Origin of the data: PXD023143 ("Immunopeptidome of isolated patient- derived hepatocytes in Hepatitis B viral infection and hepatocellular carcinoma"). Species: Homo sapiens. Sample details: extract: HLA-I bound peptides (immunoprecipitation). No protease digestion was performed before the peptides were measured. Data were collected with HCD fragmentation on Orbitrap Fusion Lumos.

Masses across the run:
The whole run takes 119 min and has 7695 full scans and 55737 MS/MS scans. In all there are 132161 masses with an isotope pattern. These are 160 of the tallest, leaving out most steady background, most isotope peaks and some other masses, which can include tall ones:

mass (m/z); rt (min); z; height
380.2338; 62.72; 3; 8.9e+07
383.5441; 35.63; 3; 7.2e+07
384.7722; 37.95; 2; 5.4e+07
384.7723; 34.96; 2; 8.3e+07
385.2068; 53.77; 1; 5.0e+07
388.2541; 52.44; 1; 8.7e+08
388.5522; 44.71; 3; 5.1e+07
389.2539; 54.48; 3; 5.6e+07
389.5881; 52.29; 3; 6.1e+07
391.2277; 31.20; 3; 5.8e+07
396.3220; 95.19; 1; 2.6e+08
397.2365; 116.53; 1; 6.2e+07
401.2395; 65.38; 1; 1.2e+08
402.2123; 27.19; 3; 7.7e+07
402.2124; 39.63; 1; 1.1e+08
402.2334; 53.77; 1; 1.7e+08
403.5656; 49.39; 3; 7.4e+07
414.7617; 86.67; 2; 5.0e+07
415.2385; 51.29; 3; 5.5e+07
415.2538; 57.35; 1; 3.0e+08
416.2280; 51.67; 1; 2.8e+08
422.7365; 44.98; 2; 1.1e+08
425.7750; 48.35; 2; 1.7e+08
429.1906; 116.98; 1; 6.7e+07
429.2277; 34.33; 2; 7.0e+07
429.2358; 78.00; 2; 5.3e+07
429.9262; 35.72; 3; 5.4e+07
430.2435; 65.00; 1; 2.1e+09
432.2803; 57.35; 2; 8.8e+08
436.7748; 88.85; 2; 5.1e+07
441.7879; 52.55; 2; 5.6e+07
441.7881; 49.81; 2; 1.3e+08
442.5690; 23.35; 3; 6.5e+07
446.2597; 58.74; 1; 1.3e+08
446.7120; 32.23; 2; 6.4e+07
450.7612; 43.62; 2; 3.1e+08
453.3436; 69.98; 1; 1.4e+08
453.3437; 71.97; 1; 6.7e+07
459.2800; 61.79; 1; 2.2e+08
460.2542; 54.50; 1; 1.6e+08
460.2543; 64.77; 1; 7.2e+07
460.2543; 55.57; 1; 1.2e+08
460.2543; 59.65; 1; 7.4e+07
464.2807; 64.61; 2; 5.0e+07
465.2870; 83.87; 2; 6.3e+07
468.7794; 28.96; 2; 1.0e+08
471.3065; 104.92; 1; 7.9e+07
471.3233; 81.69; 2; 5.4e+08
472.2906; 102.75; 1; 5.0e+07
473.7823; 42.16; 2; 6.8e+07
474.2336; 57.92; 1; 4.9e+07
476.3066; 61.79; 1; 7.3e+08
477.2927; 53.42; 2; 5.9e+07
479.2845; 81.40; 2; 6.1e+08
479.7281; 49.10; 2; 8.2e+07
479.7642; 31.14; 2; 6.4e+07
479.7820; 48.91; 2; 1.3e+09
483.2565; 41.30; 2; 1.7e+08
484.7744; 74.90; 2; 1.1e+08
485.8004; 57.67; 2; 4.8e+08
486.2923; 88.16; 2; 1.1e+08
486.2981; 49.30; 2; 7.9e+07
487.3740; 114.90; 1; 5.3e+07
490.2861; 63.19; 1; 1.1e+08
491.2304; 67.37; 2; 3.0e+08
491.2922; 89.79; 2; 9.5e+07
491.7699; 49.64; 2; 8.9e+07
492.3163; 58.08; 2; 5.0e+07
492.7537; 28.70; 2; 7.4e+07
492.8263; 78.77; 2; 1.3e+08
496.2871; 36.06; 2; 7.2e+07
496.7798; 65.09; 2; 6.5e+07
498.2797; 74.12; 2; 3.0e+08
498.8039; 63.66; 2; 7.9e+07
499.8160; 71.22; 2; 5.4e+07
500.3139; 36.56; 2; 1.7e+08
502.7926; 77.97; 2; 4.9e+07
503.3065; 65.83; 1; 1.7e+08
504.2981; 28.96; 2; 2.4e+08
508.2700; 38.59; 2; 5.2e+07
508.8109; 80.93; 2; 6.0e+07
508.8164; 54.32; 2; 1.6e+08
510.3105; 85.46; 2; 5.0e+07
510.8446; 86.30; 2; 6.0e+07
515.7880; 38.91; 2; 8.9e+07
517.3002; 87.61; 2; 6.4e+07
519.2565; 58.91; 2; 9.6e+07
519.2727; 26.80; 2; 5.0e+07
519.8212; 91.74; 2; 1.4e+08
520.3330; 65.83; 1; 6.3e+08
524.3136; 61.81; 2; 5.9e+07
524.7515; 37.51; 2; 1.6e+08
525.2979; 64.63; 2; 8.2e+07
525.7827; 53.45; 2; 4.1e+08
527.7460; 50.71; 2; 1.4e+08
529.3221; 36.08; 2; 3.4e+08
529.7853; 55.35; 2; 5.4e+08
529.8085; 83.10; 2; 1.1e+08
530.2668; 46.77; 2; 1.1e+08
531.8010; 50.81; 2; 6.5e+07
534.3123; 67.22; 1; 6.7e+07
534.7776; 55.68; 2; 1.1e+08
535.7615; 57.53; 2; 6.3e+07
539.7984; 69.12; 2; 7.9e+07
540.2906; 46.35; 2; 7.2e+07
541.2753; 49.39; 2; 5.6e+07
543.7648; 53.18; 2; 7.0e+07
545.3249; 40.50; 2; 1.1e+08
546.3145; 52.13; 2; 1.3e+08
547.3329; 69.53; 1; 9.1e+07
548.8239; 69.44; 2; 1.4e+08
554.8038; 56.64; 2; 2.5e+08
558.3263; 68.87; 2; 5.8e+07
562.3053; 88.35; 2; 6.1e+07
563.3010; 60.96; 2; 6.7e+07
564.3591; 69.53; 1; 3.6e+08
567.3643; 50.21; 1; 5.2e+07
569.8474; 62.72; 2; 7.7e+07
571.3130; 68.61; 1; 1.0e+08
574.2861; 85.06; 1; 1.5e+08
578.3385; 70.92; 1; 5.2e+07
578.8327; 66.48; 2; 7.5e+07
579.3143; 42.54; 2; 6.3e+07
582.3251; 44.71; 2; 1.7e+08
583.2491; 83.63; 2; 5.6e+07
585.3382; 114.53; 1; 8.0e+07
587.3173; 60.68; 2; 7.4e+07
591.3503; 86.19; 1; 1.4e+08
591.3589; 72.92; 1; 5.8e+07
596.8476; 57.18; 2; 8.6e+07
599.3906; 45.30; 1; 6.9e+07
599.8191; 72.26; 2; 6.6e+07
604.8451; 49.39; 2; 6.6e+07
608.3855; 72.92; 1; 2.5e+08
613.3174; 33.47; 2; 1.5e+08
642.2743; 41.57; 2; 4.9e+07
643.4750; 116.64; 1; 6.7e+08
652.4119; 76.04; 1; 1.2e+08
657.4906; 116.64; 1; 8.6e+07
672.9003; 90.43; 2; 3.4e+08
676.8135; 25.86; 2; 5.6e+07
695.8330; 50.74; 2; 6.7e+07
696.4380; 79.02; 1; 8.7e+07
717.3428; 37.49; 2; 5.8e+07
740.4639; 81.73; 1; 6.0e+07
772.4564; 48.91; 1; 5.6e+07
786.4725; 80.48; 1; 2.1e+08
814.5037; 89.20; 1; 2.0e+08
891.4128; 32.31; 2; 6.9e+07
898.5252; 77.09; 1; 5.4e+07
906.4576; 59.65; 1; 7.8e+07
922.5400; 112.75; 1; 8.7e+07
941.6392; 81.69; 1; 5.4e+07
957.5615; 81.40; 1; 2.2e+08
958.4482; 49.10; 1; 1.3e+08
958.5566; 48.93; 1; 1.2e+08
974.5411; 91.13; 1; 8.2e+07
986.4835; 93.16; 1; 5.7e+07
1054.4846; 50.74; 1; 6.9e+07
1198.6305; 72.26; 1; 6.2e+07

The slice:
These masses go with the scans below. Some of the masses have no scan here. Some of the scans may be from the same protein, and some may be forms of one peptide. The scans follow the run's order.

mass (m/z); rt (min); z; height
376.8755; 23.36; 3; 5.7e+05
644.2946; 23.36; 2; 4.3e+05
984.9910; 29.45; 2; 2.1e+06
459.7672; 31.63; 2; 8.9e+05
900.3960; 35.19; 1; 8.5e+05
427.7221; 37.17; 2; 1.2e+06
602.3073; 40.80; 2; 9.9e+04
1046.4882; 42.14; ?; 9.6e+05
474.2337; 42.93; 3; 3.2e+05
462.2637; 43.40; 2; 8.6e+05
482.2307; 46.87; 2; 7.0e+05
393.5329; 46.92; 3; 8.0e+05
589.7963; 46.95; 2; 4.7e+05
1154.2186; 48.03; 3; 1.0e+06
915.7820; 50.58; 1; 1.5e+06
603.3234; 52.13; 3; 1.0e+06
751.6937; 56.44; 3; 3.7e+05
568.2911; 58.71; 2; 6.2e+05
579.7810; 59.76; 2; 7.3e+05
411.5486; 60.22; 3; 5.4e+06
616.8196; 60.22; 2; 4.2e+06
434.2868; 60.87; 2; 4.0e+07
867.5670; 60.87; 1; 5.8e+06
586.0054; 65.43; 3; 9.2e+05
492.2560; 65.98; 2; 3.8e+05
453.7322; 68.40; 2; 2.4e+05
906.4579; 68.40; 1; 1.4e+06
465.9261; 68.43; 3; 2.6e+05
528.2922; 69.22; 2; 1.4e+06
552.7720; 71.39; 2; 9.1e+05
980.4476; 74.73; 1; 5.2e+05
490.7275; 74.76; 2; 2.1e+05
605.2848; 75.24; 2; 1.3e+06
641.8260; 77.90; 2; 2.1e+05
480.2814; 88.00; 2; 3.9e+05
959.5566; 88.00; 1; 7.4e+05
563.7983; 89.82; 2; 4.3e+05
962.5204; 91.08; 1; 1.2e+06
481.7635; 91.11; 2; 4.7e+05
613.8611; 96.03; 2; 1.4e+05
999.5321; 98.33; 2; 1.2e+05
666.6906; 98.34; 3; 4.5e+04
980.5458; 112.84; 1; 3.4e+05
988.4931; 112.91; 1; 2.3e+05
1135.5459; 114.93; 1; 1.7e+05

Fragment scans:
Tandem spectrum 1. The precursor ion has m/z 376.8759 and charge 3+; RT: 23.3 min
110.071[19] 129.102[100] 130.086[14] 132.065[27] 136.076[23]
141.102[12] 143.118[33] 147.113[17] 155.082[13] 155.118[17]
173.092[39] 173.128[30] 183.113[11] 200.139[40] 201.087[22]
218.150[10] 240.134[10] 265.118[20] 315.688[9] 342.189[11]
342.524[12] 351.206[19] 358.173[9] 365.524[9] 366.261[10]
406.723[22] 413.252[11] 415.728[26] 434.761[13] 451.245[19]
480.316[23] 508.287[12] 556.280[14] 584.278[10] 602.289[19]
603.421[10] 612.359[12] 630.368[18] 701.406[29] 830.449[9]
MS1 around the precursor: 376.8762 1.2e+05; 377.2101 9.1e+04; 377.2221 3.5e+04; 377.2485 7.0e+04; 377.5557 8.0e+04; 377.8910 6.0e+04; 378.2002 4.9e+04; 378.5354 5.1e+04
Assignment: NLAEAQRQKA
Chance of being right: 99%
Next best: none close
Source protein: Electrogenic aspartate/glutamate antiporter SLC25A13, mitochondrial (SLC25A13, Q9UJS0)
Peak assignments:
  200.14 a2
  218.15 y2
  315.69 y5^2+
  351.21 y6^2+
  406.72 y7-H2O^2+
  415.73 y7^2+
  451.25 y8^2+
  630.37 y5
  701.41 y6
  830.45 y7

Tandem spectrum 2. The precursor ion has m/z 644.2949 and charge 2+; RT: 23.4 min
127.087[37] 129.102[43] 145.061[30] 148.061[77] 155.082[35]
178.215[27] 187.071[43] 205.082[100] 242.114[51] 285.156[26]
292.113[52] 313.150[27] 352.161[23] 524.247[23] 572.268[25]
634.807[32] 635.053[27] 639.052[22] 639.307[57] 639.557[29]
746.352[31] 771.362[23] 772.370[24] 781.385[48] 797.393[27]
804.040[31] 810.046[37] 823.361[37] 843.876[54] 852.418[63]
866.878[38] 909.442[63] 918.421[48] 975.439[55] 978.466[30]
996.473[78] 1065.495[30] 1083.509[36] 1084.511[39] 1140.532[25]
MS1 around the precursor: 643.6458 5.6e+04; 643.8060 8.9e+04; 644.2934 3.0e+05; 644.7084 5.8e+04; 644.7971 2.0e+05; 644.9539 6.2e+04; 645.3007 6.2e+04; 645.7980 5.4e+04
Assignment: GPSAGVTGPGASGGSE
Chance of being right: 60%
Next best: GPSAGVTGPGASGSGE (40%)
Two adjacent residues could be the other way round.
Source protein: E3 SUMO-protein ligase EGR2 (EGR2, P11161), if the peptide is right
Peak assignments, assuming the first:
  127.09 a2
  145.06 internal-SG
  148.06 y1
  155.08 b2
  242.11 b3
  285.16 a4
  292.11 y3
  313.15 b4
  352.16 b5-H2O
  781.39 b10
  852.42 b11
  918.42 y11
  975.44 y12
  978.47 b13-H2O
  996.47 b13
  1140.53 b15

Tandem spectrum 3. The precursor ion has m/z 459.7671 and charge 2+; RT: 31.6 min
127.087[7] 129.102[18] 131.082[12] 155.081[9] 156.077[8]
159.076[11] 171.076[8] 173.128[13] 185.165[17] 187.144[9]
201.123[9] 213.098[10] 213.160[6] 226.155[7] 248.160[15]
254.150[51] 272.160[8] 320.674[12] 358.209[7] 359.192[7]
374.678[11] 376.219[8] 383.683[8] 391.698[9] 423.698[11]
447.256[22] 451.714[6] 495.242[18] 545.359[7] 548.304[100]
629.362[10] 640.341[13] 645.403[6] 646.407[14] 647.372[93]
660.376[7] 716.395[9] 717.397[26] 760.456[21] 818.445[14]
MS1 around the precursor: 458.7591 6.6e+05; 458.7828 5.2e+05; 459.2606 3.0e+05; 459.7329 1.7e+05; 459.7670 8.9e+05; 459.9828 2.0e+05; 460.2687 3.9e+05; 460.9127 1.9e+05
Assignment: GTIVTAQTK
Chance of being right: 99%
Next best: none close
Source protein: Nuclear receptor coactivator 3 (NCOA3, Q9Y6Q9)
Peak assignments:
  129.10 y1-H2O
  131.08 a2
  159.08 b2
  173.13 internal-VT-CO
  185.17 internal-IV-CO
  201.12 internal-VT
  213.16 internal-IV
  248.16 y2
  254.15 b3-H2O
  272.16 b3
  358.21 y3-H2O
  359.19 y3-NH3
  376.22 y3
  447.26 y4
  548.30 y5
  629.36 y6-H2O
  647.37 y6
  760.46 y7

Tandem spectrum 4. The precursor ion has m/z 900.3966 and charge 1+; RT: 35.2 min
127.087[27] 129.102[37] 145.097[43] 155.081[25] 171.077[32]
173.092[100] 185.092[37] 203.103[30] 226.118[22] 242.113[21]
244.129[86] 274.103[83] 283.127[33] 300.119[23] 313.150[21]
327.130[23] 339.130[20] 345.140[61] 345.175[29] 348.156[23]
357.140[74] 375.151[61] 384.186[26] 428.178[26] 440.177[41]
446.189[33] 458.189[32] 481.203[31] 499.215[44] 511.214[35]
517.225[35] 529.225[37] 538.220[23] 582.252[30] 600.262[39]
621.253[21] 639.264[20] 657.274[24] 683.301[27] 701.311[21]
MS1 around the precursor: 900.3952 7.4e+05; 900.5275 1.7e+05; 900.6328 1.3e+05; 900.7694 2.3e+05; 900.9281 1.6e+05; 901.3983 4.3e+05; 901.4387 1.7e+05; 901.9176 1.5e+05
Assignment: TAATGDTTY
Chance of being right: 99%
Next best: none close
Source protein: Macrophage-expressed gene 1 protein (MPEG1, Q2M385)
Peak assignments:
  145.10 a2
  173.09 b2
  244.13 b3
  274.10 internal-TGD
  283.13 y2
  345.14 internal-ATGD
  345.18 b4
  375.15 internal-TGDT
  384.19 b5-H2O
  499.22 b6-H2O
  517.23 b6
  538.22 y5-H2O
  600.26 b7-H2O
  639.26 y6-H2O
  657.27 y6
  701.31 b8-H2O

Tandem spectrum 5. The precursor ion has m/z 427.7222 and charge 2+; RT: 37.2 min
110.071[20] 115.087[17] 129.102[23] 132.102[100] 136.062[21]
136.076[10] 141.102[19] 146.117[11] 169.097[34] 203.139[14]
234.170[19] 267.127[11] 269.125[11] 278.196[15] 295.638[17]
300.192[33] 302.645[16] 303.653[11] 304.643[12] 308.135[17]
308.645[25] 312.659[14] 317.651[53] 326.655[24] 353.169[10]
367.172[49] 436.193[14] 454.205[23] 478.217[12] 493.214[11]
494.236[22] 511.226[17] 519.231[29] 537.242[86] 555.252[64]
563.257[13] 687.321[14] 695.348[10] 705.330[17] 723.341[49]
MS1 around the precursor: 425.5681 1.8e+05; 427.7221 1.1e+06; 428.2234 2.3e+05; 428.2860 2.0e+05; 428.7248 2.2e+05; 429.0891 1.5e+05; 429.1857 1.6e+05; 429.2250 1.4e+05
Assignment: TQHSTPAL
Chance of being right: 98%
Next best: none close
Source protein: Mucin-5B (MUC5B, Q9HC84)
Peak assignments:
  110.07 imm(H)
  132.10 y1
  141.10 internal-PA-CO
  169.10 internal-PA
  203.14 y2
  269.13 b5-H2O^2+
  300.19 y3
  317.65 b6-H2O^2+
  326.66 b6^2+
  353.17 b7-H2O^2+
  367.17 b3
  436.19 b4-H2O
  454.21 b4
  537.24 b5-H2O
  555.25 b5
  695.35 a7
  705.33 b7-H2O
  723.34 b7

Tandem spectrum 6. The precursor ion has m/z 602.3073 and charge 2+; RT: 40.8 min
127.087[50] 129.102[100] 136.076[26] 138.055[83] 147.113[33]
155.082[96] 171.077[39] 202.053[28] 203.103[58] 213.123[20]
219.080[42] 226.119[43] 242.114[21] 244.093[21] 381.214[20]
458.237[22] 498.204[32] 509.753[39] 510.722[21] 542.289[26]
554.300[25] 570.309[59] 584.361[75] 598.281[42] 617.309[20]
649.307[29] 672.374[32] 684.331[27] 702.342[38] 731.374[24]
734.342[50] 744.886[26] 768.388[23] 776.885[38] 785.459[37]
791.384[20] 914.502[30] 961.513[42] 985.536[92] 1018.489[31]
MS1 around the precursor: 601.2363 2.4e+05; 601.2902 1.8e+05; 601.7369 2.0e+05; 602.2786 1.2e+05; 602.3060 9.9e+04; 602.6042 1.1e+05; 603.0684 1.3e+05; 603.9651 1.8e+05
Assignment: AM[Oxidation]AEIYKYAK
Chance of being right: 99%
Next best: none close
Source protein: Plexin-D1 (PLXND1, Q9Y4D7)
Peak assignments:
  129.10 y1-H2O
  136.08 imm(Y)
  147.11 y1
  155.08 b2-CH4SO
  219.08 b2
  226.12 b3-CH4SO
  381.21 y3
  570.31 prec-CH4SO^2+
  672.37 y5
  785.46 y6
  914.50 y7
  985.54 y8

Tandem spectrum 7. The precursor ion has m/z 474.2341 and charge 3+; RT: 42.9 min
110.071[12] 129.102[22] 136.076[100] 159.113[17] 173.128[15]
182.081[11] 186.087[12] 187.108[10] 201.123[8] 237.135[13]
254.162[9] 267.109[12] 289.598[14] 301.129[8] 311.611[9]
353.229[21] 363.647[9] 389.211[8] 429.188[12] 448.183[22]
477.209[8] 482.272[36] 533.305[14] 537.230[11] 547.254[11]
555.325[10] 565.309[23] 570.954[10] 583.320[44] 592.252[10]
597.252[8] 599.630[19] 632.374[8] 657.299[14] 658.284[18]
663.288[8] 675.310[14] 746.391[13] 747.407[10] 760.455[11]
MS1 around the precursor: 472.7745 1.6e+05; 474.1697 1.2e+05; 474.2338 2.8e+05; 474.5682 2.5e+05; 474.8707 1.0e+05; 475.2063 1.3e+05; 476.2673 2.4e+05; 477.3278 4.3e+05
Assignment: RPVETYQVHEY
Chance of being right: 99%
Next best: none close
Source protein: Serine/threonine-protein phosphatase 2A 55 kDa regulatory subunit B alpha isoform (PPP2R2A, P63151)
Peak assignments:
  110.07 imm(H)
  136.08 imm(Y)
  182.08 y1
  237.14 b2-NH3
  254.16 b2
  267.11 internal-HE
  353.23 b3
  448.18 y3
  482.27 b4
  547.25 y4
  555.33 a5
  565.31 b5-H2O
  583.32 b5
  657.30 y5-H2O
  658.28 y5-NH3
  675.31 y5
  746.39 b6

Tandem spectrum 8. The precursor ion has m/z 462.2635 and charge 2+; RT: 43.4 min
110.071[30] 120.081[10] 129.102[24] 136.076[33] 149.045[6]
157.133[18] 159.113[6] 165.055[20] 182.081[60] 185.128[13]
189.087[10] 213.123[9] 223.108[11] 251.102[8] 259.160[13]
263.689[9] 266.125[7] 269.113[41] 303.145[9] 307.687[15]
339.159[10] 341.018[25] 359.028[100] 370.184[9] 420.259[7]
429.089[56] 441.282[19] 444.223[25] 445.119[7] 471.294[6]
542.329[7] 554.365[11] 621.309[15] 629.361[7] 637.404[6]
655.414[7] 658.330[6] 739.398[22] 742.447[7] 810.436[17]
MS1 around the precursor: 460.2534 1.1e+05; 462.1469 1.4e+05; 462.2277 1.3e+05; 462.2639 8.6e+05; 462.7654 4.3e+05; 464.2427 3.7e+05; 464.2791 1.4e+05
Assignment: LAKQITSY
Chance of being right: 99%
Next best: none close
Source protein: T-complex protein 1 subunit theta (CCT8, P50990)
Peak assignments:
  136.08 imm(Y)
  157.13 a2
  182.08 y1
  185.13 b2
  251.10 y2-H2O
  269.11 y2
  441.28 b4
  471.29 internal-KQIT
  554.37 b5
  637.40 b6-H2O
  655.41 b6
  739.40 y6
  742.45 b7
  810.44 y7

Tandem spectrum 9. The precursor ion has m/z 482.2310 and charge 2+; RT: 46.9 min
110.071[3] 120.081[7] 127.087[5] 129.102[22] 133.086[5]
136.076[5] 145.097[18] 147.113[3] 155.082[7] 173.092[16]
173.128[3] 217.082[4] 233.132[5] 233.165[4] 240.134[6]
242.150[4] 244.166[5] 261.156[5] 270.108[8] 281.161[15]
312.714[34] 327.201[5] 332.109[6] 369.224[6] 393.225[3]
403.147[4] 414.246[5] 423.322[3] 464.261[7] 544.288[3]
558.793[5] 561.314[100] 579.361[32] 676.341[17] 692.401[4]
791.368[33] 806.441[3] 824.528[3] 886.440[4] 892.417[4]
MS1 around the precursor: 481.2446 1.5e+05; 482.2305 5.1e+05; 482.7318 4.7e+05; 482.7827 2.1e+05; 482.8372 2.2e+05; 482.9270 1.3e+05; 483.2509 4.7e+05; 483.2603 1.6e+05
Assignment: ATDDPAARF
Chance of being right: 99%
Next best: none close
Source protein: Dipeptidyl peptidase 9 (DPP9, Q86TI2)
Peak assignments:
  120.08 imm(F)
  145.10 a2
  155.08 b2-H2O
  173.09 b2
  217.08 internal-TD
  240.13 internal-PAA
  270.11 b3-H2O
  281.16 y5^2+
  332.11 internal-TDD
  393.23 y3
  403.15 b4
  464.26 y4
  544.29 y5-NH3
  561.31 y5
  676.34 y6
  791.37 y7
  892.42 y8

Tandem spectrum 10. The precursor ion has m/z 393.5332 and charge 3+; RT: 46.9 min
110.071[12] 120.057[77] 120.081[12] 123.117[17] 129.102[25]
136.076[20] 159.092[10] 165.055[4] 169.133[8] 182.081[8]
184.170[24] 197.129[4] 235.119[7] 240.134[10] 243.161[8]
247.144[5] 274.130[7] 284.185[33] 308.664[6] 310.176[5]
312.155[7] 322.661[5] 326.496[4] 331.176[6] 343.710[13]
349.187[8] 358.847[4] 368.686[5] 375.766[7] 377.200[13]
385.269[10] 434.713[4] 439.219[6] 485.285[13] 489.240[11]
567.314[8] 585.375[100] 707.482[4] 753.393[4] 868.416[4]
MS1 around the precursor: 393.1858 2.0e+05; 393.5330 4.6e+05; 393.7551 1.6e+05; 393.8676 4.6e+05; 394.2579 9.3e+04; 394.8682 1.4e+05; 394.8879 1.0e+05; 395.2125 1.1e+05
Assignment: NPVDWKEKY
Chance of being right: 99%
Next best: none close
Source protein: Procollagen-lysine,2-oxoglutarate 5-dioxygenase 2 (PLOD2, O00469)
Peak assignments:
  136.08 imm(Y)
  159.09 imm(W)
  182.08 y1
  310.18 y2
  368.69 y5-NH3^2+
  377.20 y5^2+
  434.71 y6^2+
  439.22 y3
  567.31 y4
  753.39 y5
  868.42 y6

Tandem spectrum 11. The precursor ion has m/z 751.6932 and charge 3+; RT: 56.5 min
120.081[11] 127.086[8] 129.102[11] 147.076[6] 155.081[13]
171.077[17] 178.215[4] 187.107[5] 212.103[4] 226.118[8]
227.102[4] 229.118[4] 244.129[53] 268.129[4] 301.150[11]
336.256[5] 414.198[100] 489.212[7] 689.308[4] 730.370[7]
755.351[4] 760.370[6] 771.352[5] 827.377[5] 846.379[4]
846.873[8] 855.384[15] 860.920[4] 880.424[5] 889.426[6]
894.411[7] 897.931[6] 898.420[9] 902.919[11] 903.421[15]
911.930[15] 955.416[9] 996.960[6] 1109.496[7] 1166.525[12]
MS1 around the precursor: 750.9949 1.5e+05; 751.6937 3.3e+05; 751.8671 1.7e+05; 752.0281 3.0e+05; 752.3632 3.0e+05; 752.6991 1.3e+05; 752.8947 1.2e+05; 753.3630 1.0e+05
Assignment: not identified

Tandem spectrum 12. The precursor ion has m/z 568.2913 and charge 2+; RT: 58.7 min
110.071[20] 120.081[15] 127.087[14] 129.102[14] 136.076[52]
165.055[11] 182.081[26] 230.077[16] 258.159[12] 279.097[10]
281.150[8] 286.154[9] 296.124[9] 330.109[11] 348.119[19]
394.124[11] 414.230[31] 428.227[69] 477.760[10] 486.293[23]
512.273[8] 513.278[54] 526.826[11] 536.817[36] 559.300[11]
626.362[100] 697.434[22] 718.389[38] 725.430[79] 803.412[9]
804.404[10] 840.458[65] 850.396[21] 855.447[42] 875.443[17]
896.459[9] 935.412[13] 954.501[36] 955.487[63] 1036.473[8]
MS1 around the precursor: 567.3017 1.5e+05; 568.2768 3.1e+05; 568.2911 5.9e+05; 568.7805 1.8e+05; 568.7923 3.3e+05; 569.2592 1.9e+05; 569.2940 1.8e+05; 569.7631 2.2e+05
Assignment: RQIDLVDNY
Chance of being right: 99%
Next best: none close
Source protein: E3 ubiquitin-protein ligase TRIM33 (TRIM33, Q9UPN9)
Peak assignments:
  136.08 imm(Y)
  182.08 y1
  230.08 internal-DN
  279.10 y2-NH3
  296.12 y2
  394.12 y3-NH3
  513.28 b4
  626.36 b5
  697.43 a6
  725.43 b6
  840.46 b7
  954.50 b8

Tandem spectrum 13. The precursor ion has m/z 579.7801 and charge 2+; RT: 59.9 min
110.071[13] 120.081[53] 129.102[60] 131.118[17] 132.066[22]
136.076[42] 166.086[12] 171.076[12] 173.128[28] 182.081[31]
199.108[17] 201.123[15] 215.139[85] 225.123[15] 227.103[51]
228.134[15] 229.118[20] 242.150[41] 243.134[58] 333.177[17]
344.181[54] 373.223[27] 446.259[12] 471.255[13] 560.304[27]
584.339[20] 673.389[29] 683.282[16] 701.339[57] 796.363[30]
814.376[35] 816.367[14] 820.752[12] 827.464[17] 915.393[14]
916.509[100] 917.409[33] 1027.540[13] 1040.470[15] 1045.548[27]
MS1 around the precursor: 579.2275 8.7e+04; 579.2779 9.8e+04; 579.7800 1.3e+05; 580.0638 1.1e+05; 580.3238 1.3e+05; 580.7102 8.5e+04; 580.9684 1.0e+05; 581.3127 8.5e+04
Assignment: IQTDPFKM[Oxidation]Y
Chance of being right: 99%
Next best: none close
Source protein: Microtubule-associated protein 4 (MAP4, P27816)
Peak assignments:
  120.08 imm(F)
  136.08 imm(Y)
  182.08 y1
  225.12 b2-NH3
  242.15 b2
  373.22 internal-PFK
  701.34 y5
  816.37 y6
  917.41 y7

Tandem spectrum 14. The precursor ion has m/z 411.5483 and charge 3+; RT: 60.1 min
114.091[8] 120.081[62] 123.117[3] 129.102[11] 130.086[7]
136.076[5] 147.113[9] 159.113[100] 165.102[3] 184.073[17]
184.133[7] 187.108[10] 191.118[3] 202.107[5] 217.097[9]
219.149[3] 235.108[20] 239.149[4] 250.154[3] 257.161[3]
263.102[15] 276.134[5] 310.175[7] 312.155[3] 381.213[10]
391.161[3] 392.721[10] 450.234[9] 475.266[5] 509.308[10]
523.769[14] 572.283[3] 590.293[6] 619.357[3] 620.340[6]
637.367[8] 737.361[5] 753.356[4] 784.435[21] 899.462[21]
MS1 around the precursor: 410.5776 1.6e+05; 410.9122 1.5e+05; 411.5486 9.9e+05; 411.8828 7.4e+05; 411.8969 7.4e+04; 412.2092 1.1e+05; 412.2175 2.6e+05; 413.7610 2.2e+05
Assignment: SVFDFQKAYK
Chance of being right: 99%
Next best: none close
Source protein: Deoxyribonuclease gamma (DNASE1L3, Q13609)
Peak assignments:
  120.08 imm(F)
  129.10 y1-H2O
  130.09 y1-NH3
  136.08 imm(Y)
  147.11 y1
  159.11 a2
  187.11 b2
  235.11 internal-AY
  257.16 internal-QK
  263.10 internal-FD
  276.13 internal-FQ
  310.18 y2
  381.21 y3
  391.16 internal-DFQ
  392.72 y6^2+
  450.23 y7^2+
  475.27 internal-FQKA
  509.31 y4
  523.77 y8^2+
  620.34 y5-NH3
  637.37 y5
  784.44 y6
  899.46 y7

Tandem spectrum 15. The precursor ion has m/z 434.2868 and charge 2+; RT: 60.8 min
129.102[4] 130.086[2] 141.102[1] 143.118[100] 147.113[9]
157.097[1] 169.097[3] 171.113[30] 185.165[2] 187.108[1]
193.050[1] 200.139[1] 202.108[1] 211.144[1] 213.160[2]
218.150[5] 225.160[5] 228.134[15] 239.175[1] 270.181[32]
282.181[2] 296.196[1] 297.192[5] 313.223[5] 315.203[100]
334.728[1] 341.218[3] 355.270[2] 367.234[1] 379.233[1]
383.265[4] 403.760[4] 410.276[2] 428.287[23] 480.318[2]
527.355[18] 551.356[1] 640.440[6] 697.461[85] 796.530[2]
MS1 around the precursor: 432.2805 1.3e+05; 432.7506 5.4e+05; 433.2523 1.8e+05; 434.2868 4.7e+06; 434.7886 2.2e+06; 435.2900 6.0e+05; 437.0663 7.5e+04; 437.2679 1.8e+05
Assignment: AVGLVLPAK
Chance of being right: 99%
Next best: none close
Source protein: Short-chain dehydrogenase/reductase 3 (DHRS3, O75911)
Peak assignments:
  129.10 y1-H2O
  130.09 y1-NH3
  141.10 internal-PA-CO
  143.12 a2
  147.11 y1
  157.10 internal-VG
  169.10 internal-PA
  171.11 b2
  185.17 internal-LV-CO
  200.14 a3
  211.14 internal-LP
  213.16 internal-LV
  218.15 y2
  228.13 b3
  270.18 internal-VGL
  282.18 internal-LPA
  297.19 y3-H2O
  313.22 a4
  315.20 y3
  341.22 b4
  383.27 internal-GLVL
  410.28 y4-H2O
  428.29 y4
  527.36 y5
  640.44 y6
  697.46 y7
  796.53 y8

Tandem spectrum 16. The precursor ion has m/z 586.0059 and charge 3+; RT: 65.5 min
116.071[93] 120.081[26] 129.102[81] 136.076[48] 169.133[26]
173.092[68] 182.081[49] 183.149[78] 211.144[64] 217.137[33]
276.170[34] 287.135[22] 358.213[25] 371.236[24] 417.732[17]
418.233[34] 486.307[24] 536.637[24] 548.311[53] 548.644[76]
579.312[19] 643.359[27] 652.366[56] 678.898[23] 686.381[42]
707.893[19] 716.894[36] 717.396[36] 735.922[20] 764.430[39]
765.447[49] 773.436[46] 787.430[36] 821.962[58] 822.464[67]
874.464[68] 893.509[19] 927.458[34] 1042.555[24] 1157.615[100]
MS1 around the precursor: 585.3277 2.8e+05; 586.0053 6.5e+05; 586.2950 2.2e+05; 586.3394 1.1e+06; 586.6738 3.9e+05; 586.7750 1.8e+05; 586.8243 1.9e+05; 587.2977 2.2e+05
Assignment: LPLFKPSVSTSKAIGGGP
Chance of being right: 99%
Next best: none close
Source protein: Electrogenic aspartate/glutamate antiporter SLC25A13, mitochondrial (SLC25A13, Q9UJS0)
Peak assignments:
  116.07 y1
  120.08 imm(F)
  173.09 y2
  183.15 a2
  211.14 b2
  276.17 internal-FK
  287.14 y4
  358.21 internal-PLF
  486.31 internal-PLFK
  548.31 y17^3+
  548.64 y17^3+ iso1
  579.31 y13^2+
  643.36 y14^2+
  678.90 b13^2+
  686.38 y8
  707.89 y15-H2O^2+
  716.89 y15^2+
  717.40 y15^2+ iso1
  764.43 y16-H2O^2+
  773.44 y16^2+
  787.43 y9
  821.96 y17^2+
  822.46 y17^2+ iso1
  874.46 y10
  1042.56 y12-H2O
  1157.62 y13

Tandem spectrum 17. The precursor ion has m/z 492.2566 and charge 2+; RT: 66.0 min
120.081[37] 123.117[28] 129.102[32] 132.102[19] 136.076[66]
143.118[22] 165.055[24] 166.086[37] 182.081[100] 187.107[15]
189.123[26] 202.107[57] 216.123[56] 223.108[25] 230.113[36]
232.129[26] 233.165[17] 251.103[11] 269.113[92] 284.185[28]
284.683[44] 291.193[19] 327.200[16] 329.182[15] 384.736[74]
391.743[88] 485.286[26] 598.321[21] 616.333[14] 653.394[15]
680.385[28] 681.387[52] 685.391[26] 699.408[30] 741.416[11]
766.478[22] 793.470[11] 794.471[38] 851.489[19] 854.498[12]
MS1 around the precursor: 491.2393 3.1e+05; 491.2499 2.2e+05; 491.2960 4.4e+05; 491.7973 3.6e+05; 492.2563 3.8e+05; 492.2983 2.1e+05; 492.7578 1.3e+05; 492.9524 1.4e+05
Assignment: TQVSSLVSY
Chance of being right: 99%
Next best: none close
Source protein: Centrosomal protein of 68 kDa (CEP68, Q76N32)
Peak assignments:
  136.08 imm(Y)
  182.08 y1
  230.11 b2
  251.10 y2-H2O
  269.11 y2
  329.18 b3
  598.32 b6-H2O
  616.33 b6

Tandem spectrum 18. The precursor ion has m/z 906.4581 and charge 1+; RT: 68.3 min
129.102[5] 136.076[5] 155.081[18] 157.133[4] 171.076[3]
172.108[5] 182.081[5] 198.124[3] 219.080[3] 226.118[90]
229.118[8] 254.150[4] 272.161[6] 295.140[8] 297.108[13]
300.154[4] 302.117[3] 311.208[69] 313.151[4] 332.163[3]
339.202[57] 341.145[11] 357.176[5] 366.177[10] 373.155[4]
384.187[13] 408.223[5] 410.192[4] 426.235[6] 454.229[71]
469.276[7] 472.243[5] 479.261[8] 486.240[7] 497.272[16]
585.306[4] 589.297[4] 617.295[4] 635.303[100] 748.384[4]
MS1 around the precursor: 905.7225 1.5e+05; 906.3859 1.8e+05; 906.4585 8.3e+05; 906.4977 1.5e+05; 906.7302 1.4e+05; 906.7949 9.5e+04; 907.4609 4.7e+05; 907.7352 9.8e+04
Assignment: SAIPGAIDY
Chance of being right: 99%
Next best: none close
Source protein: Short-chain dehydrogenase/reductase 3 (DHRS3, O75911)
Peak assignments:
  136.08 imm(Y)
  182.08 y1
  226.12 internal-PGA
  272.16 b3
  297.11 y2
  300.15 internal-AID
  339.20 internal-AIPG
  357.18 internal-GAID
  408.22 b5-H2O
  410.19 y3
  426.24 b5
  454.23 internal-PGAID
  469.28 a6
  479.26 b6-H2O
  497.27 b6
  617.30 y6-H2O
  635.30 y6
  748.38 y7

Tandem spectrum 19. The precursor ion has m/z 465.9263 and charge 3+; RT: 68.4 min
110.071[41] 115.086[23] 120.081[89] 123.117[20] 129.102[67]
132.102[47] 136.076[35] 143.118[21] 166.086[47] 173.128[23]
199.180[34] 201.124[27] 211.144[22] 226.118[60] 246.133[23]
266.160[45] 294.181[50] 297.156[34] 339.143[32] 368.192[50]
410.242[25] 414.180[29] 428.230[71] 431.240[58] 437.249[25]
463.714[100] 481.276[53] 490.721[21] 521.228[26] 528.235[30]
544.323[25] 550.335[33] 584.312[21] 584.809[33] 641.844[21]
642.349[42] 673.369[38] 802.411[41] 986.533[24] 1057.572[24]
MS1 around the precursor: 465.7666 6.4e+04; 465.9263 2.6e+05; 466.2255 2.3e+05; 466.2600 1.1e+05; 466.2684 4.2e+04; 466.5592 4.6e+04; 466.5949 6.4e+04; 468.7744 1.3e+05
Assignment: LPQAALEEIHKF
Chance of being right: 99%
Next best: none close
Source protein: Short-chain dehydrogenase/reductase 3 (DHRS3, O75911)
Peak assignments:
  110.07 imm(H)
  120.08 imm(F)
  166.09 y1
  211.14 b2
  226.12 internal-PQ
  266.16 internal-HK
  294.18 y2
  297.16 internal-PQA
  368.19 internal-PQAA
  410.24 b4
  428.23 y11^3+
  431.24 y3
  481.28 b5
  544.32 y4
  584.31 y10-H2O^2+
  584.81 y10-NH3^2+
  641.84 y11^2+
  673.37 y5
  802.41 y6
  986.53 y8
  1057.57 y9

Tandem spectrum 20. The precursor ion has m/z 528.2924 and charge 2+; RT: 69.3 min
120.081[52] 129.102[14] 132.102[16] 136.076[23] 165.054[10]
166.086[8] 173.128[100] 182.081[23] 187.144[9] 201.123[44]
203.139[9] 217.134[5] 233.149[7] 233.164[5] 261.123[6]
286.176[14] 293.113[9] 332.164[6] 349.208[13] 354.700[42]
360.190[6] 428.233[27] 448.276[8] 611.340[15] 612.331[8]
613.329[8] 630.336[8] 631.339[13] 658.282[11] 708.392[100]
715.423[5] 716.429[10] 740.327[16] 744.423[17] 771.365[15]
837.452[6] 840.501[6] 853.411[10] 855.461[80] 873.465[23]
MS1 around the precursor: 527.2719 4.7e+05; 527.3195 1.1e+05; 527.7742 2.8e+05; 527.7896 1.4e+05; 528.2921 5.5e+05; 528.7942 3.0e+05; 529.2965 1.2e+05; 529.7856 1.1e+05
Assignment: SIFPYVTTK
Chance of being right: 99%
Next best: none close
Source protein: Monocarboxylate transporter 9 (SLC16A9, Q7RTY1)
Peak assignments:
  120.08 imm(F)
  129.10 y1-H2O
  136.08 imm(Y)
  173.13 a2
  201.12 b2
  261.12 internal-PY
  349.21 y3
  354.70 y6^2+
  360.19 internal-PYV
  428.23 y7^2+
  448.28 y4
  611.34 y5
  708.39 y6
  837.45 y7-H2O
  855.46 y7

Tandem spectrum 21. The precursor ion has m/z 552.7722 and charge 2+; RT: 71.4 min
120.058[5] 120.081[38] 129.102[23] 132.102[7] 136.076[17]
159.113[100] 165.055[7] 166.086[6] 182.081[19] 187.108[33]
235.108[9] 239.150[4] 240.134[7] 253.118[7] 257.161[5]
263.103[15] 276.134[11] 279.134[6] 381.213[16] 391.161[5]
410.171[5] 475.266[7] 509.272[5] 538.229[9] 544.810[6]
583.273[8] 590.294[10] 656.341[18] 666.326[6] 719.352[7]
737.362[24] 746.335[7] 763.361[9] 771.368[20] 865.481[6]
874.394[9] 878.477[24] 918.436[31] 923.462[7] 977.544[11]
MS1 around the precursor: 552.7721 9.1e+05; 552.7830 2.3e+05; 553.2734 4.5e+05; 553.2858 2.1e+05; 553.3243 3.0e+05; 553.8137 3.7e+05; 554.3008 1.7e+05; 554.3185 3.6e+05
Compared with scan 14, this peptide measures about 128.09 Da lighter. Recurring here: scan 14's b2. Shifted by that mass: that scan's y2 to 182.08 (y1 here), y3 to 253.12 (y2 here), y4 to 381.21 (y3 here), y5 to 509.27 (y4 here), y6 to 656.34 (y5 here).
Assignment: SVFDFQKAY
Chance of being right: 99%
Next best: none close
Source protein: Deoxyribonuclease gamma (DNASE1L3, Q13609)
Peak assignments:
  120.08 imm(F)
  136.08 imm(Y)
  159.11 a2
  182.08 y1
  187.11 b2
  235.11 y2-H2O
  253.12 y2
  257.16 internal-QK
  263.10 internal-FD
  276.13 internal-FQ
  381.21 y3
  391.16 internal-DFQ
  410.17 internal-FDF
  475.27 internal-FQKA
  509.27 y4
  538.23 internal-FDFQ
  656.34 y5
  771.37 y6
  918.44 y7
  923.46 b8

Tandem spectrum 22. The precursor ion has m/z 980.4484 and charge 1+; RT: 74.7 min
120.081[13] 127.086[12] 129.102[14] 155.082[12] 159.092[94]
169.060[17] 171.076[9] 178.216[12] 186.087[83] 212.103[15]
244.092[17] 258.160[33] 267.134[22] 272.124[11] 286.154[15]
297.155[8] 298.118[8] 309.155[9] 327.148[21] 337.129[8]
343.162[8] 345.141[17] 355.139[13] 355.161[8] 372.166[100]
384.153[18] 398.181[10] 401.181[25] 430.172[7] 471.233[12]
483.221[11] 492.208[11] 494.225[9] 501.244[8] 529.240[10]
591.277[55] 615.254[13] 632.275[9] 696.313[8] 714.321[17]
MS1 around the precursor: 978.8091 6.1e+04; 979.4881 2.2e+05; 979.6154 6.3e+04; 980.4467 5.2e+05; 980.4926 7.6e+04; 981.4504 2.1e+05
Assignment: GQWVDGATF
Chance of being right: 99%
Next best: none close
Source protein: C-type lectin domain family 2 member B (CLEC2B, Q92478)
Peak assignments:
  120.08 imm(F)
  159.09 imm(W)
  186.09 b2
  244.09 internal-DGA
  258.16 internal-WV-CO
  267.13 y2
  272.12 internal-VDG
  286.15 internal-WV
  343.16 internal-VDGA
  345.14 internal-DGAT
  372.17 b3
  401.18 internal-WVD
  471.23 b4
  492.21 y5-H2O
  529.24 internal-QWVD
  591.28 y6-H2O
  696.31 b7-H2O
  714.32 b7

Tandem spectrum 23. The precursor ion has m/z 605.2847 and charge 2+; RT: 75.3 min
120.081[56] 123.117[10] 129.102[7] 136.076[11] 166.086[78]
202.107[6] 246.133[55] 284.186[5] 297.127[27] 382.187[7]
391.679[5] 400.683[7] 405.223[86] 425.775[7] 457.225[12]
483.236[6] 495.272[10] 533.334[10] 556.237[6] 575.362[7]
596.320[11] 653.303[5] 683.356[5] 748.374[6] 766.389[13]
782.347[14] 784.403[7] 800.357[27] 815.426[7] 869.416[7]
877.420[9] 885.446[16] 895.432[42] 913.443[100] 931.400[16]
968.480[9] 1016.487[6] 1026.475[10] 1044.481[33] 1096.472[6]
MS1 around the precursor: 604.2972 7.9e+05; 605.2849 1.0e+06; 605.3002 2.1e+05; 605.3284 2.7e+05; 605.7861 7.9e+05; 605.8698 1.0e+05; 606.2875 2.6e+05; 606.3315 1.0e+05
Assignment: LPFHTSTEMF
Chance of being right: 99%
Next best: none close
Source protein: Short-chain dehydrogenase/reductase 3 (DHRS3, O75911)
Peak assignments:
  120.08 imm(F)
  166.09 y1
  297.13 y2
  382.19 internal-PFH
  457.23 b8^2+
  483.24 internal-PFHT
  495.27 b4
  596.32 b5
  683.36 b6
  766.39 b7-H2O
  784.40 b7
  885.45 a8
  895.43 b8-H2O
  913.44 b8
  1016.49 a9
  1026.48 b9-H2O
  1044.48 b9
  1096.47 y9

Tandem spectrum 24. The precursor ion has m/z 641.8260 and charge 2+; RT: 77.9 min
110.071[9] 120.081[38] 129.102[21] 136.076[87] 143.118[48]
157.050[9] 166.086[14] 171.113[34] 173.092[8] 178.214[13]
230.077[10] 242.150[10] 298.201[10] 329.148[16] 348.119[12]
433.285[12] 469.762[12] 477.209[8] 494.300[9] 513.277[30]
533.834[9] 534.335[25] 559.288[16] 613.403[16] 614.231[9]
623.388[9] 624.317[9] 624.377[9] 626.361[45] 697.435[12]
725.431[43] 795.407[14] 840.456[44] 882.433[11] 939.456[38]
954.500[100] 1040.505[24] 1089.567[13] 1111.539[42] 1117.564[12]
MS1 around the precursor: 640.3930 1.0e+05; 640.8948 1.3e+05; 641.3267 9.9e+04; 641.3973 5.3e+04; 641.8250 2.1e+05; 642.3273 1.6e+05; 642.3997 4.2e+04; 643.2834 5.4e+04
Compared with scan 12, the neutral mass is about 147.07 Da heavier. Shared peaks include scan 12's b4, b5, b6, b7 and b8. Moved by the same mass: that scan's y1 to 329.15 (y2 here).
Assignment: RQIDLVDNYF
Chance of being right: 99%
Next best: none close
Source protein: E3 ubiquitin-protein ligase TRIM33 (TRIM33, Q9UPN9)
Peak assignments:
  120.08 imm(F)
  136.08 imm(Y)
  166.09 y1
  230.08 internal-DN
  329.15 y2
  513.28 b4
  559.29 b9^2+
  626.36 b5
  697.44 a6
  725.43 b6
  840.46 b7
  954.50 b8
  1089.57 a9
  1117.56 b9
Probably mixed in: AVATGSWDSFLK (2+), giving b2 171.11, b3 242.15, y4 494.30, y6 795.41, y7 882.43, y8 939.46, y9 1040.51, y10 1111.54

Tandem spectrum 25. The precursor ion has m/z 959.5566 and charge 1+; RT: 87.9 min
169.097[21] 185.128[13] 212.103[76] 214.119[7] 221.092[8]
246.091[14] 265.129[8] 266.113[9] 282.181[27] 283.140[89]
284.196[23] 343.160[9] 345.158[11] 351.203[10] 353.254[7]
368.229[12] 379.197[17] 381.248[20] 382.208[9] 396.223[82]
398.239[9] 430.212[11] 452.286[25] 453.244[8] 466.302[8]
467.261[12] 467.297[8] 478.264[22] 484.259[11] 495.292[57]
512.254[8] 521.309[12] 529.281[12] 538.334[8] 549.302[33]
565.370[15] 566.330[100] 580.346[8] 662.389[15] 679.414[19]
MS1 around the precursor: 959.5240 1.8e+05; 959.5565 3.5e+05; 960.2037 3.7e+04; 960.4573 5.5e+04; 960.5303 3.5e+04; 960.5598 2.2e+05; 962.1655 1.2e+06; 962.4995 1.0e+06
Assignment: NPAIVALVY
Chance of being right: 99%
Next best: none close
Source protein: Serine/threonine-protein phosphatase 2A 56 kDa regulatory subunit epsilon isoform (PPP2R5E, Q16537)
Peak assignments:
  169.10 internal-PA
  185.13 internal-AI
  212.10 b2
  282.18 internal-PAI
  283.14 b3
  284.20 internal-AIV
  368.23 a4
  379.20 b4-NH3
  381.25 internal-PAIV
  396.22 b4
  452.29 internal-PAIVA
  467.30 a5
  478.26 b5-NH3
  495.29 b5
  538.33 a6
  549.30 b6-NH3
  565.37 internal-PAIVAL
  566.33 b6
  662.39 b7-NH3
  679.41 b7

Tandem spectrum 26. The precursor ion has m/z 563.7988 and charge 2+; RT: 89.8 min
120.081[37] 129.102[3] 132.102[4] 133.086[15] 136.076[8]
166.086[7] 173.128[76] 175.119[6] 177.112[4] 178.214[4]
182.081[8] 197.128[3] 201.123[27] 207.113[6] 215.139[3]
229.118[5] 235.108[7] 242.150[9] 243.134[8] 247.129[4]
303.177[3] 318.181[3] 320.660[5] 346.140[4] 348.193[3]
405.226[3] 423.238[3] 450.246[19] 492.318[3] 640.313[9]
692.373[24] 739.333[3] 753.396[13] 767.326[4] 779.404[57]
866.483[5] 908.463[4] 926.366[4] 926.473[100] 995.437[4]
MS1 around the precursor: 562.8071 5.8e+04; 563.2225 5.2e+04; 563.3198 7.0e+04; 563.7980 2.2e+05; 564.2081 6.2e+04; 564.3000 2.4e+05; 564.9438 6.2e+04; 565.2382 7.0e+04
Assignment: SIFSEIFQR
Chance of being right: 99%
Next best: none close
Source protein: Cadherin-like and PC-esterase domain-containing protein 1 (CPED1, A4D0V7)
Peak assignments:
  120.08 imm(F)
  173.13 a2
  175.12 y1
  201.12 b2
  207.11 internal-FS-CO
  215.14 internal-EI-CO
  235.11 internal-FS
  243.13 internal-EI
  303.18 y2
  348.19 b3
  450.25 y3
  692.37 y5
  779.40 y6
  908.46 y7-H2O
  926.47 y7

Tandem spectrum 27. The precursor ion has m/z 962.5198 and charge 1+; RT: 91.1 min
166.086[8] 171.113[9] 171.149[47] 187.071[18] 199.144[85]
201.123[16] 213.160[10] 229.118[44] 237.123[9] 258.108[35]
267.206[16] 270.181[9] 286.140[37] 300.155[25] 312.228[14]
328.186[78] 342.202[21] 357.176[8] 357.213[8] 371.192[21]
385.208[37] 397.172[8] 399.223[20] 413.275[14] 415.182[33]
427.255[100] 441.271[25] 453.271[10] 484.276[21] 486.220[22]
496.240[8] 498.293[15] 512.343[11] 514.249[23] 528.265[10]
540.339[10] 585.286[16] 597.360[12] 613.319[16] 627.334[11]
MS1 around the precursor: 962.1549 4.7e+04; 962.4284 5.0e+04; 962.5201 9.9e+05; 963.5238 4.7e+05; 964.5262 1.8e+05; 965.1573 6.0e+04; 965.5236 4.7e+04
Assignment: VVIDLGEAF
Chance of being right: 99%
Next best: none close
Source protein: Actin-related protein 10 (ACTR10, Q9NZ32)
Peak assignments:
  166.09 y1
  171.15 a2
  199.14 b2
  237.12 y2
  258.11 internal-GEA
  286.14 internal-DLG
  300.16 internal-LGE
  312.23 b3
  328.19 internal-VID
  342.20 internal-IDL
  371.19 internal-LGEA
  399.22 internal-IDLG
  415.18 internal-DLGE
  427.26 b4
  441.27 internal-VIDL
  512.34 a5
  540.34 b5
  597.36 b6

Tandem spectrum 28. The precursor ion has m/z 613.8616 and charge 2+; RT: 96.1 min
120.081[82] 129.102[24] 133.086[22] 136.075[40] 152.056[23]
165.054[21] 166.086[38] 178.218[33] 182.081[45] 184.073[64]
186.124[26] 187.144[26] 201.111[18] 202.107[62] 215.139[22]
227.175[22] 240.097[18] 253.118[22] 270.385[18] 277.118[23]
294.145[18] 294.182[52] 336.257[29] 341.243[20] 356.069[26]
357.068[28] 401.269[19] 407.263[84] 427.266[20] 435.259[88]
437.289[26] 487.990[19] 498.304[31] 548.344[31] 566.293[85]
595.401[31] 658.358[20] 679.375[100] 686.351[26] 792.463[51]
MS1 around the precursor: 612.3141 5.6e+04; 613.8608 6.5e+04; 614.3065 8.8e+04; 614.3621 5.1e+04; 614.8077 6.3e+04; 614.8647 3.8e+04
Assignment: [Gln->pyro-Glu]-QPLLIIGKGAAY
Chance of being right: 90%
Next best: none close
Source protein: 2-hydroxyacyl-CoA lyase 1 (HACL1, Q9UJ83)
Peak assignments:
  136.08 imm(Y)
  182.08 y1
  253.12 y2
  294.18 a3
  407.26 a4
  435.26 b4
  548.34 b5
  566.29 y6
  679.38 y7
  792.46 y8

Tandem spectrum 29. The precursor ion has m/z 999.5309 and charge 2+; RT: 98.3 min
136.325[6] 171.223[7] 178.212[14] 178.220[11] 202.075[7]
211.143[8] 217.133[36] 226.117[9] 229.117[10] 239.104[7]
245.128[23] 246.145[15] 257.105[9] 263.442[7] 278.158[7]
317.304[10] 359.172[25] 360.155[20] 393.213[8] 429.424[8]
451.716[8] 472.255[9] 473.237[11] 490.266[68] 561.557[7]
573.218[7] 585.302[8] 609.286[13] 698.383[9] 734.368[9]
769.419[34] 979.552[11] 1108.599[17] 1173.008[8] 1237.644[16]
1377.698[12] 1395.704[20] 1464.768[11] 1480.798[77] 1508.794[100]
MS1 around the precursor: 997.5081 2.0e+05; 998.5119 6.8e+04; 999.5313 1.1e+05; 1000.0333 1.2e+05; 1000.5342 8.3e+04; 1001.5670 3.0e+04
Assignment: ADIERIAPLEEGTLPFNL
Chance of being right: 99%
Next best: none close
Source protein: Electrogenic aspartate/glutamate antiporter SLC25A13, mitochondrial (SLC25A13, Q9UJS0)
Peak assignments:
  211.14 internal-PL
  217.13 internal-PF-CO
  229.12 y2-NH3
  245.13 internal-PF
  246.15 y2
  359.17 internal-PFN
  393.21 y3
  472.26 y4-H2O
  473.24 y4-NH3
  490.27 y4
  585.30 b5
  698.38 b6
  769.42 b7
  979.55 b9
  1108.60 b10
  1237.64 b11
  1377.70 b13-H2O
  1395.70 b13
  1480.80 a14
  1508.79 b14

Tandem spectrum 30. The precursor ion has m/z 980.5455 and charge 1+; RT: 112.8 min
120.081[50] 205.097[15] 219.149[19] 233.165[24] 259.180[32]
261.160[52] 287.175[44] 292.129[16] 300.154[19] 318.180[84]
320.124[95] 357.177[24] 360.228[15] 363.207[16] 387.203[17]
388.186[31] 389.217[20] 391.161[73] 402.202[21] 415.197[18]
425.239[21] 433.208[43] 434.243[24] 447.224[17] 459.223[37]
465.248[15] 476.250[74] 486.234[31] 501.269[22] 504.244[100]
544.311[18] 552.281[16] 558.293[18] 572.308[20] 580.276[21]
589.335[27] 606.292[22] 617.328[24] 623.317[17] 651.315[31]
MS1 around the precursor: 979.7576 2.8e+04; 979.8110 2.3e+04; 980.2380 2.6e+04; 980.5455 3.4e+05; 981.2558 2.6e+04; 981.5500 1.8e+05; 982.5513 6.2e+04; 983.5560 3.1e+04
Assignment: ALDGFLFVV
Chance of being right: 98%
Next best: none close
Source protein: Nuclear receptor coactivator 3 (NCOA3, Q9Y6Q9)
Peak assignments:
  120.08 imm(F)
  300.15 b3
  357.18 b4
  476.25 a5
  486.23 b5-H2O
  504.24 b5
  589.34 a6
  617.33 b6

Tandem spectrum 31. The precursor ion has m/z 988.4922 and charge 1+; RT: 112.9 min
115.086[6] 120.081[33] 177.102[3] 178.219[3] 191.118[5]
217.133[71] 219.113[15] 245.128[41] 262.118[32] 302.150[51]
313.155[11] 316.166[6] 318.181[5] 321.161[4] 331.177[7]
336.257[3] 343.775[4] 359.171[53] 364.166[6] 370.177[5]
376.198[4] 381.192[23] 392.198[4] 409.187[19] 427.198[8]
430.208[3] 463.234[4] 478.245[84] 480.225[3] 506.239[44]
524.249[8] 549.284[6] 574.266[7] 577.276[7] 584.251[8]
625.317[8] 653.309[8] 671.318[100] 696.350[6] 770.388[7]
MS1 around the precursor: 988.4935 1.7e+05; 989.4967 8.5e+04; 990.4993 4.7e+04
Assignment: FAVPFGGFF
Chance of being right: 99%
Next best: none close
Source protein: Macrophage-expressed gene 1 protein (MPEG1, Q2M385)
Peak assignments:
  120.08 imm(F)
  191.12 a2
  219.11 b2
  262.12 internal-FGG
  302.15 internal-PFG
  313.16 y2
  318.18 b3
  359.17 internal-PFGG
  370.18 y3
  409.19 y4-H2O
  427.20 y4
  506.24 internal-PFGGF
  574.27 y5
  671.32 y6
  770.39 y7

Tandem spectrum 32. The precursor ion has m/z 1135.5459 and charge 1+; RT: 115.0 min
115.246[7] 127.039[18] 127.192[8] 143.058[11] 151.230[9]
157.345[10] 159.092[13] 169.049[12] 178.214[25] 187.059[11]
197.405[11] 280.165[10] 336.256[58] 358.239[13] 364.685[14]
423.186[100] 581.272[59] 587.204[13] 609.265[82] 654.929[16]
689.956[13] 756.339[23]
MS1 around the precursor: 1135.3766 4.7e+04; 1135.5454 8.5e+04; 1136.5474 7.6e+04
Assignment: [Gln->pyro-Glu]-QPVDWFVVY
Chance of being right: 70%
Next best: none close
Source protein: Deoxyribonuclease-2-alpha (DNASE2, O00115), if the peptide is right
Peak assignments:
  159.09 imm(W)
  280.17 a3
  423.19 b4
  581.27 a5
  609.27 b5
  756.34 b6

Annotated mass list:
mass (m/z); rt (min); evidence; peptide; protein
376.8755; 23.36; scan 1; NLAEAQRQKA; SLC25A13
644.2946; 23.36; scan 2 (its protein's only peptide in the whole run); GPSAGVTGPGASGGSE (uncertain); EGR2, if the peptide is right (rests on one peptide)
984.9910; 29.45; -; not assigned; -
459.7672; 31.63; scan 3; GTIVTAQTK; NCOA3
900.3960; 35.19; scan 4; TAATGDTTY; MPEG1
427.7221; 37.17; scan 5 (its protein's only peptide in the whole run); TQHSTPAL; MUC5B (rests on one peptide)
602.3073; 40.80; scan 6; AM[Oxidation]AEIYKYAK; PLXND1
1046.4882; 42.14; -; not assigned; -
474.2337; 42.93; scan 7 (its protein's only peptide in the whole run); RPVETYQVHEY; PPP2R2A (rests on one peptide)
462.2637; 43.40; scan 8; LAKQITSY; CCT8
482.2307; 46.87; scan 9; ATDDPAARF; DPP9
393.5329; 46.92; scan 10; NPVDWKEKY; PLOD2
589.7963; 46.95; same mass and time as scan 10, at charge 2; NPVDWKEKY; PLOD2
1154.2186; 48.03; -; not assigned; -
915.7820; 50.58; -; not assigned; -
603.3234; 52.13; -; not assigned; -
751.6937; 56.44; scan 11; not assigned; -
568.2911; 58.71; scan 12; RQIDLVDNY; TRIM33
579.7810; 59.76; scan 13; IQTDPFKM[Oxidation]Y; MAP4
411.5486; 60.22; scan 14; SVFDFQKAYK; DNASE1L3
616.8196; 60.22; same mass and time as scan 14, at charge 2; SVFDFQKAYK; DNASE1L3
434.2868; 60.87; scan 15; AVGLVLPAK; DHRS3
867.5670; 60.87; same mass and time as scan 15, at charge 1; AVGLVLPAK; DHRS3
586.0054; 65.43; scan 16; LPLFKPSVSTSKAIGGGP; SLC25A13
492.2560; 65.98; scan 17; TQVSSLVSY; CEP68
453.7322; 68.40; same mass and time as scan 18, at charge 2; SAIPGAIDY; DHRS3
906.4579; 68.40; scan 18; SAIPGAIDY; DHRS3
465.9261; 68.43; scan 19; LPQAALEEIHKF; DHRS3
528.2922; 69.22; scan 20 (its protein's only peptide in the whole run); SIFPYVTTK; SLC16A9 (rests on one peptide)
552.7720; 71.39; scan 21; SVFDFQKAY; DNASE1L3
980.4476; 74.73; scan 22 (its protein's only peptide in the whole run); GQWVDGATF; CLEC2B (rests on one peptide)
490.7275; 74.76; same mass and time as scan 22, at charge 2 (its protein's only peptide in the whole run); GQWVDGATF; CLEC2B (rests on one peptide)
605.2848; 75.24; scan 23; LPFHTSTEMF; DHRS3
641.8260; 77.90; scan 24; RQIDLVDNYF; TRIM33
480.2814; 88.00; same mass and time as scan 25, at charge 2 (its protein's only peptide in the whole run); NPAIVALVY; PPP2R5E (rests on one peptide)
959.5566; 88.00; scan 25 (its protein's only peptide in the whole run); NPAIVALVY; PPP2R5E (rests on one peptide)
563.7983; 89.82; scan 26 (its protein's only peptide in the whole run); SIFSEIFQR; CPED1 (rests on one peptide)
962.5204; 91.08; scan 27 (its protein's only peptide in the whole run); VVIDLGEAF; ACTR10 (rests on one peptide)
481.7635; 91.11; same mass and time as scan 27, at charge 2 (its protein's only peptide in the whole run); VVIDLGEAF; ACTR10 (rests on one peptide)
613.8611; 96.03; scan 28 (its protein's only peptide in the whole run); [Gln->pyro-Glu]-QPLLIIGKGAAY; HACL1 (rests on one peptide)
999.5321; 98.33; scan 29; ADIERIAPLEEGTLPFNL; SLC25A13
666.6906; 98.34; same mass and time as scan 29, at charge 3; ADIERIAPLEEGTLPFNL; SLC25A13
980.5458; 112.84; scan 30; ALDGFLFVV; NCOA3
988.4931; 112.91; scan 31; FAVPFGGFF; MPEG1
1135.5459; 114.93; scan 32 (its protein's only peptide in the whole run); [Gln->pyro-Glu]-QPVDWFVVY (uncertain); DNASE2, if the peptide is right (rests on one peptide)

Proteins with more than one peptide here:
- Scans 1, 16 and 29: 3 peptides of Electrogenic aspartate/glutamate antiporter SLC25A13, mitochondrial (SLC25A13, Q9UJS0). These scans cover residues 288-313 and 658-675 of its 675 residues.
- Scans 3 and 30: 2 peptides of Nuclear receptor coactivator 3 (NCOA3, Q9Y6Q9). These scans cover residues 120-128 and 340-348 of its 1424 residues.
- Scans 4 and 31: 2 peptides of Macrophage-expressed gene 1 protein (MPEG1, Q2M385). These scans cover residues 524-532 and 700-708 of its 716 residues.
- Scans 12 and 24: 2 peptides of E3 ubiquitin-protein ligase TRIM33 (TRIM33, Q9UPN9). These scans cover residues 189-198 of its 1127 residues.
- Scans 14 and 21: 2 peptides of Deoxyribonuclease gamma (DNASE1L3, Q13609). These scans cover residues 253-262 of its 305 residues.
- Scans 15, 18, 19 and 23: 4 peptides of Short-chain dehydrogenase/reductase 3 (DHRS3, O75911). These scans cover residues 24-32, 180-188, 218-227 and 277-288 of its 302 residues.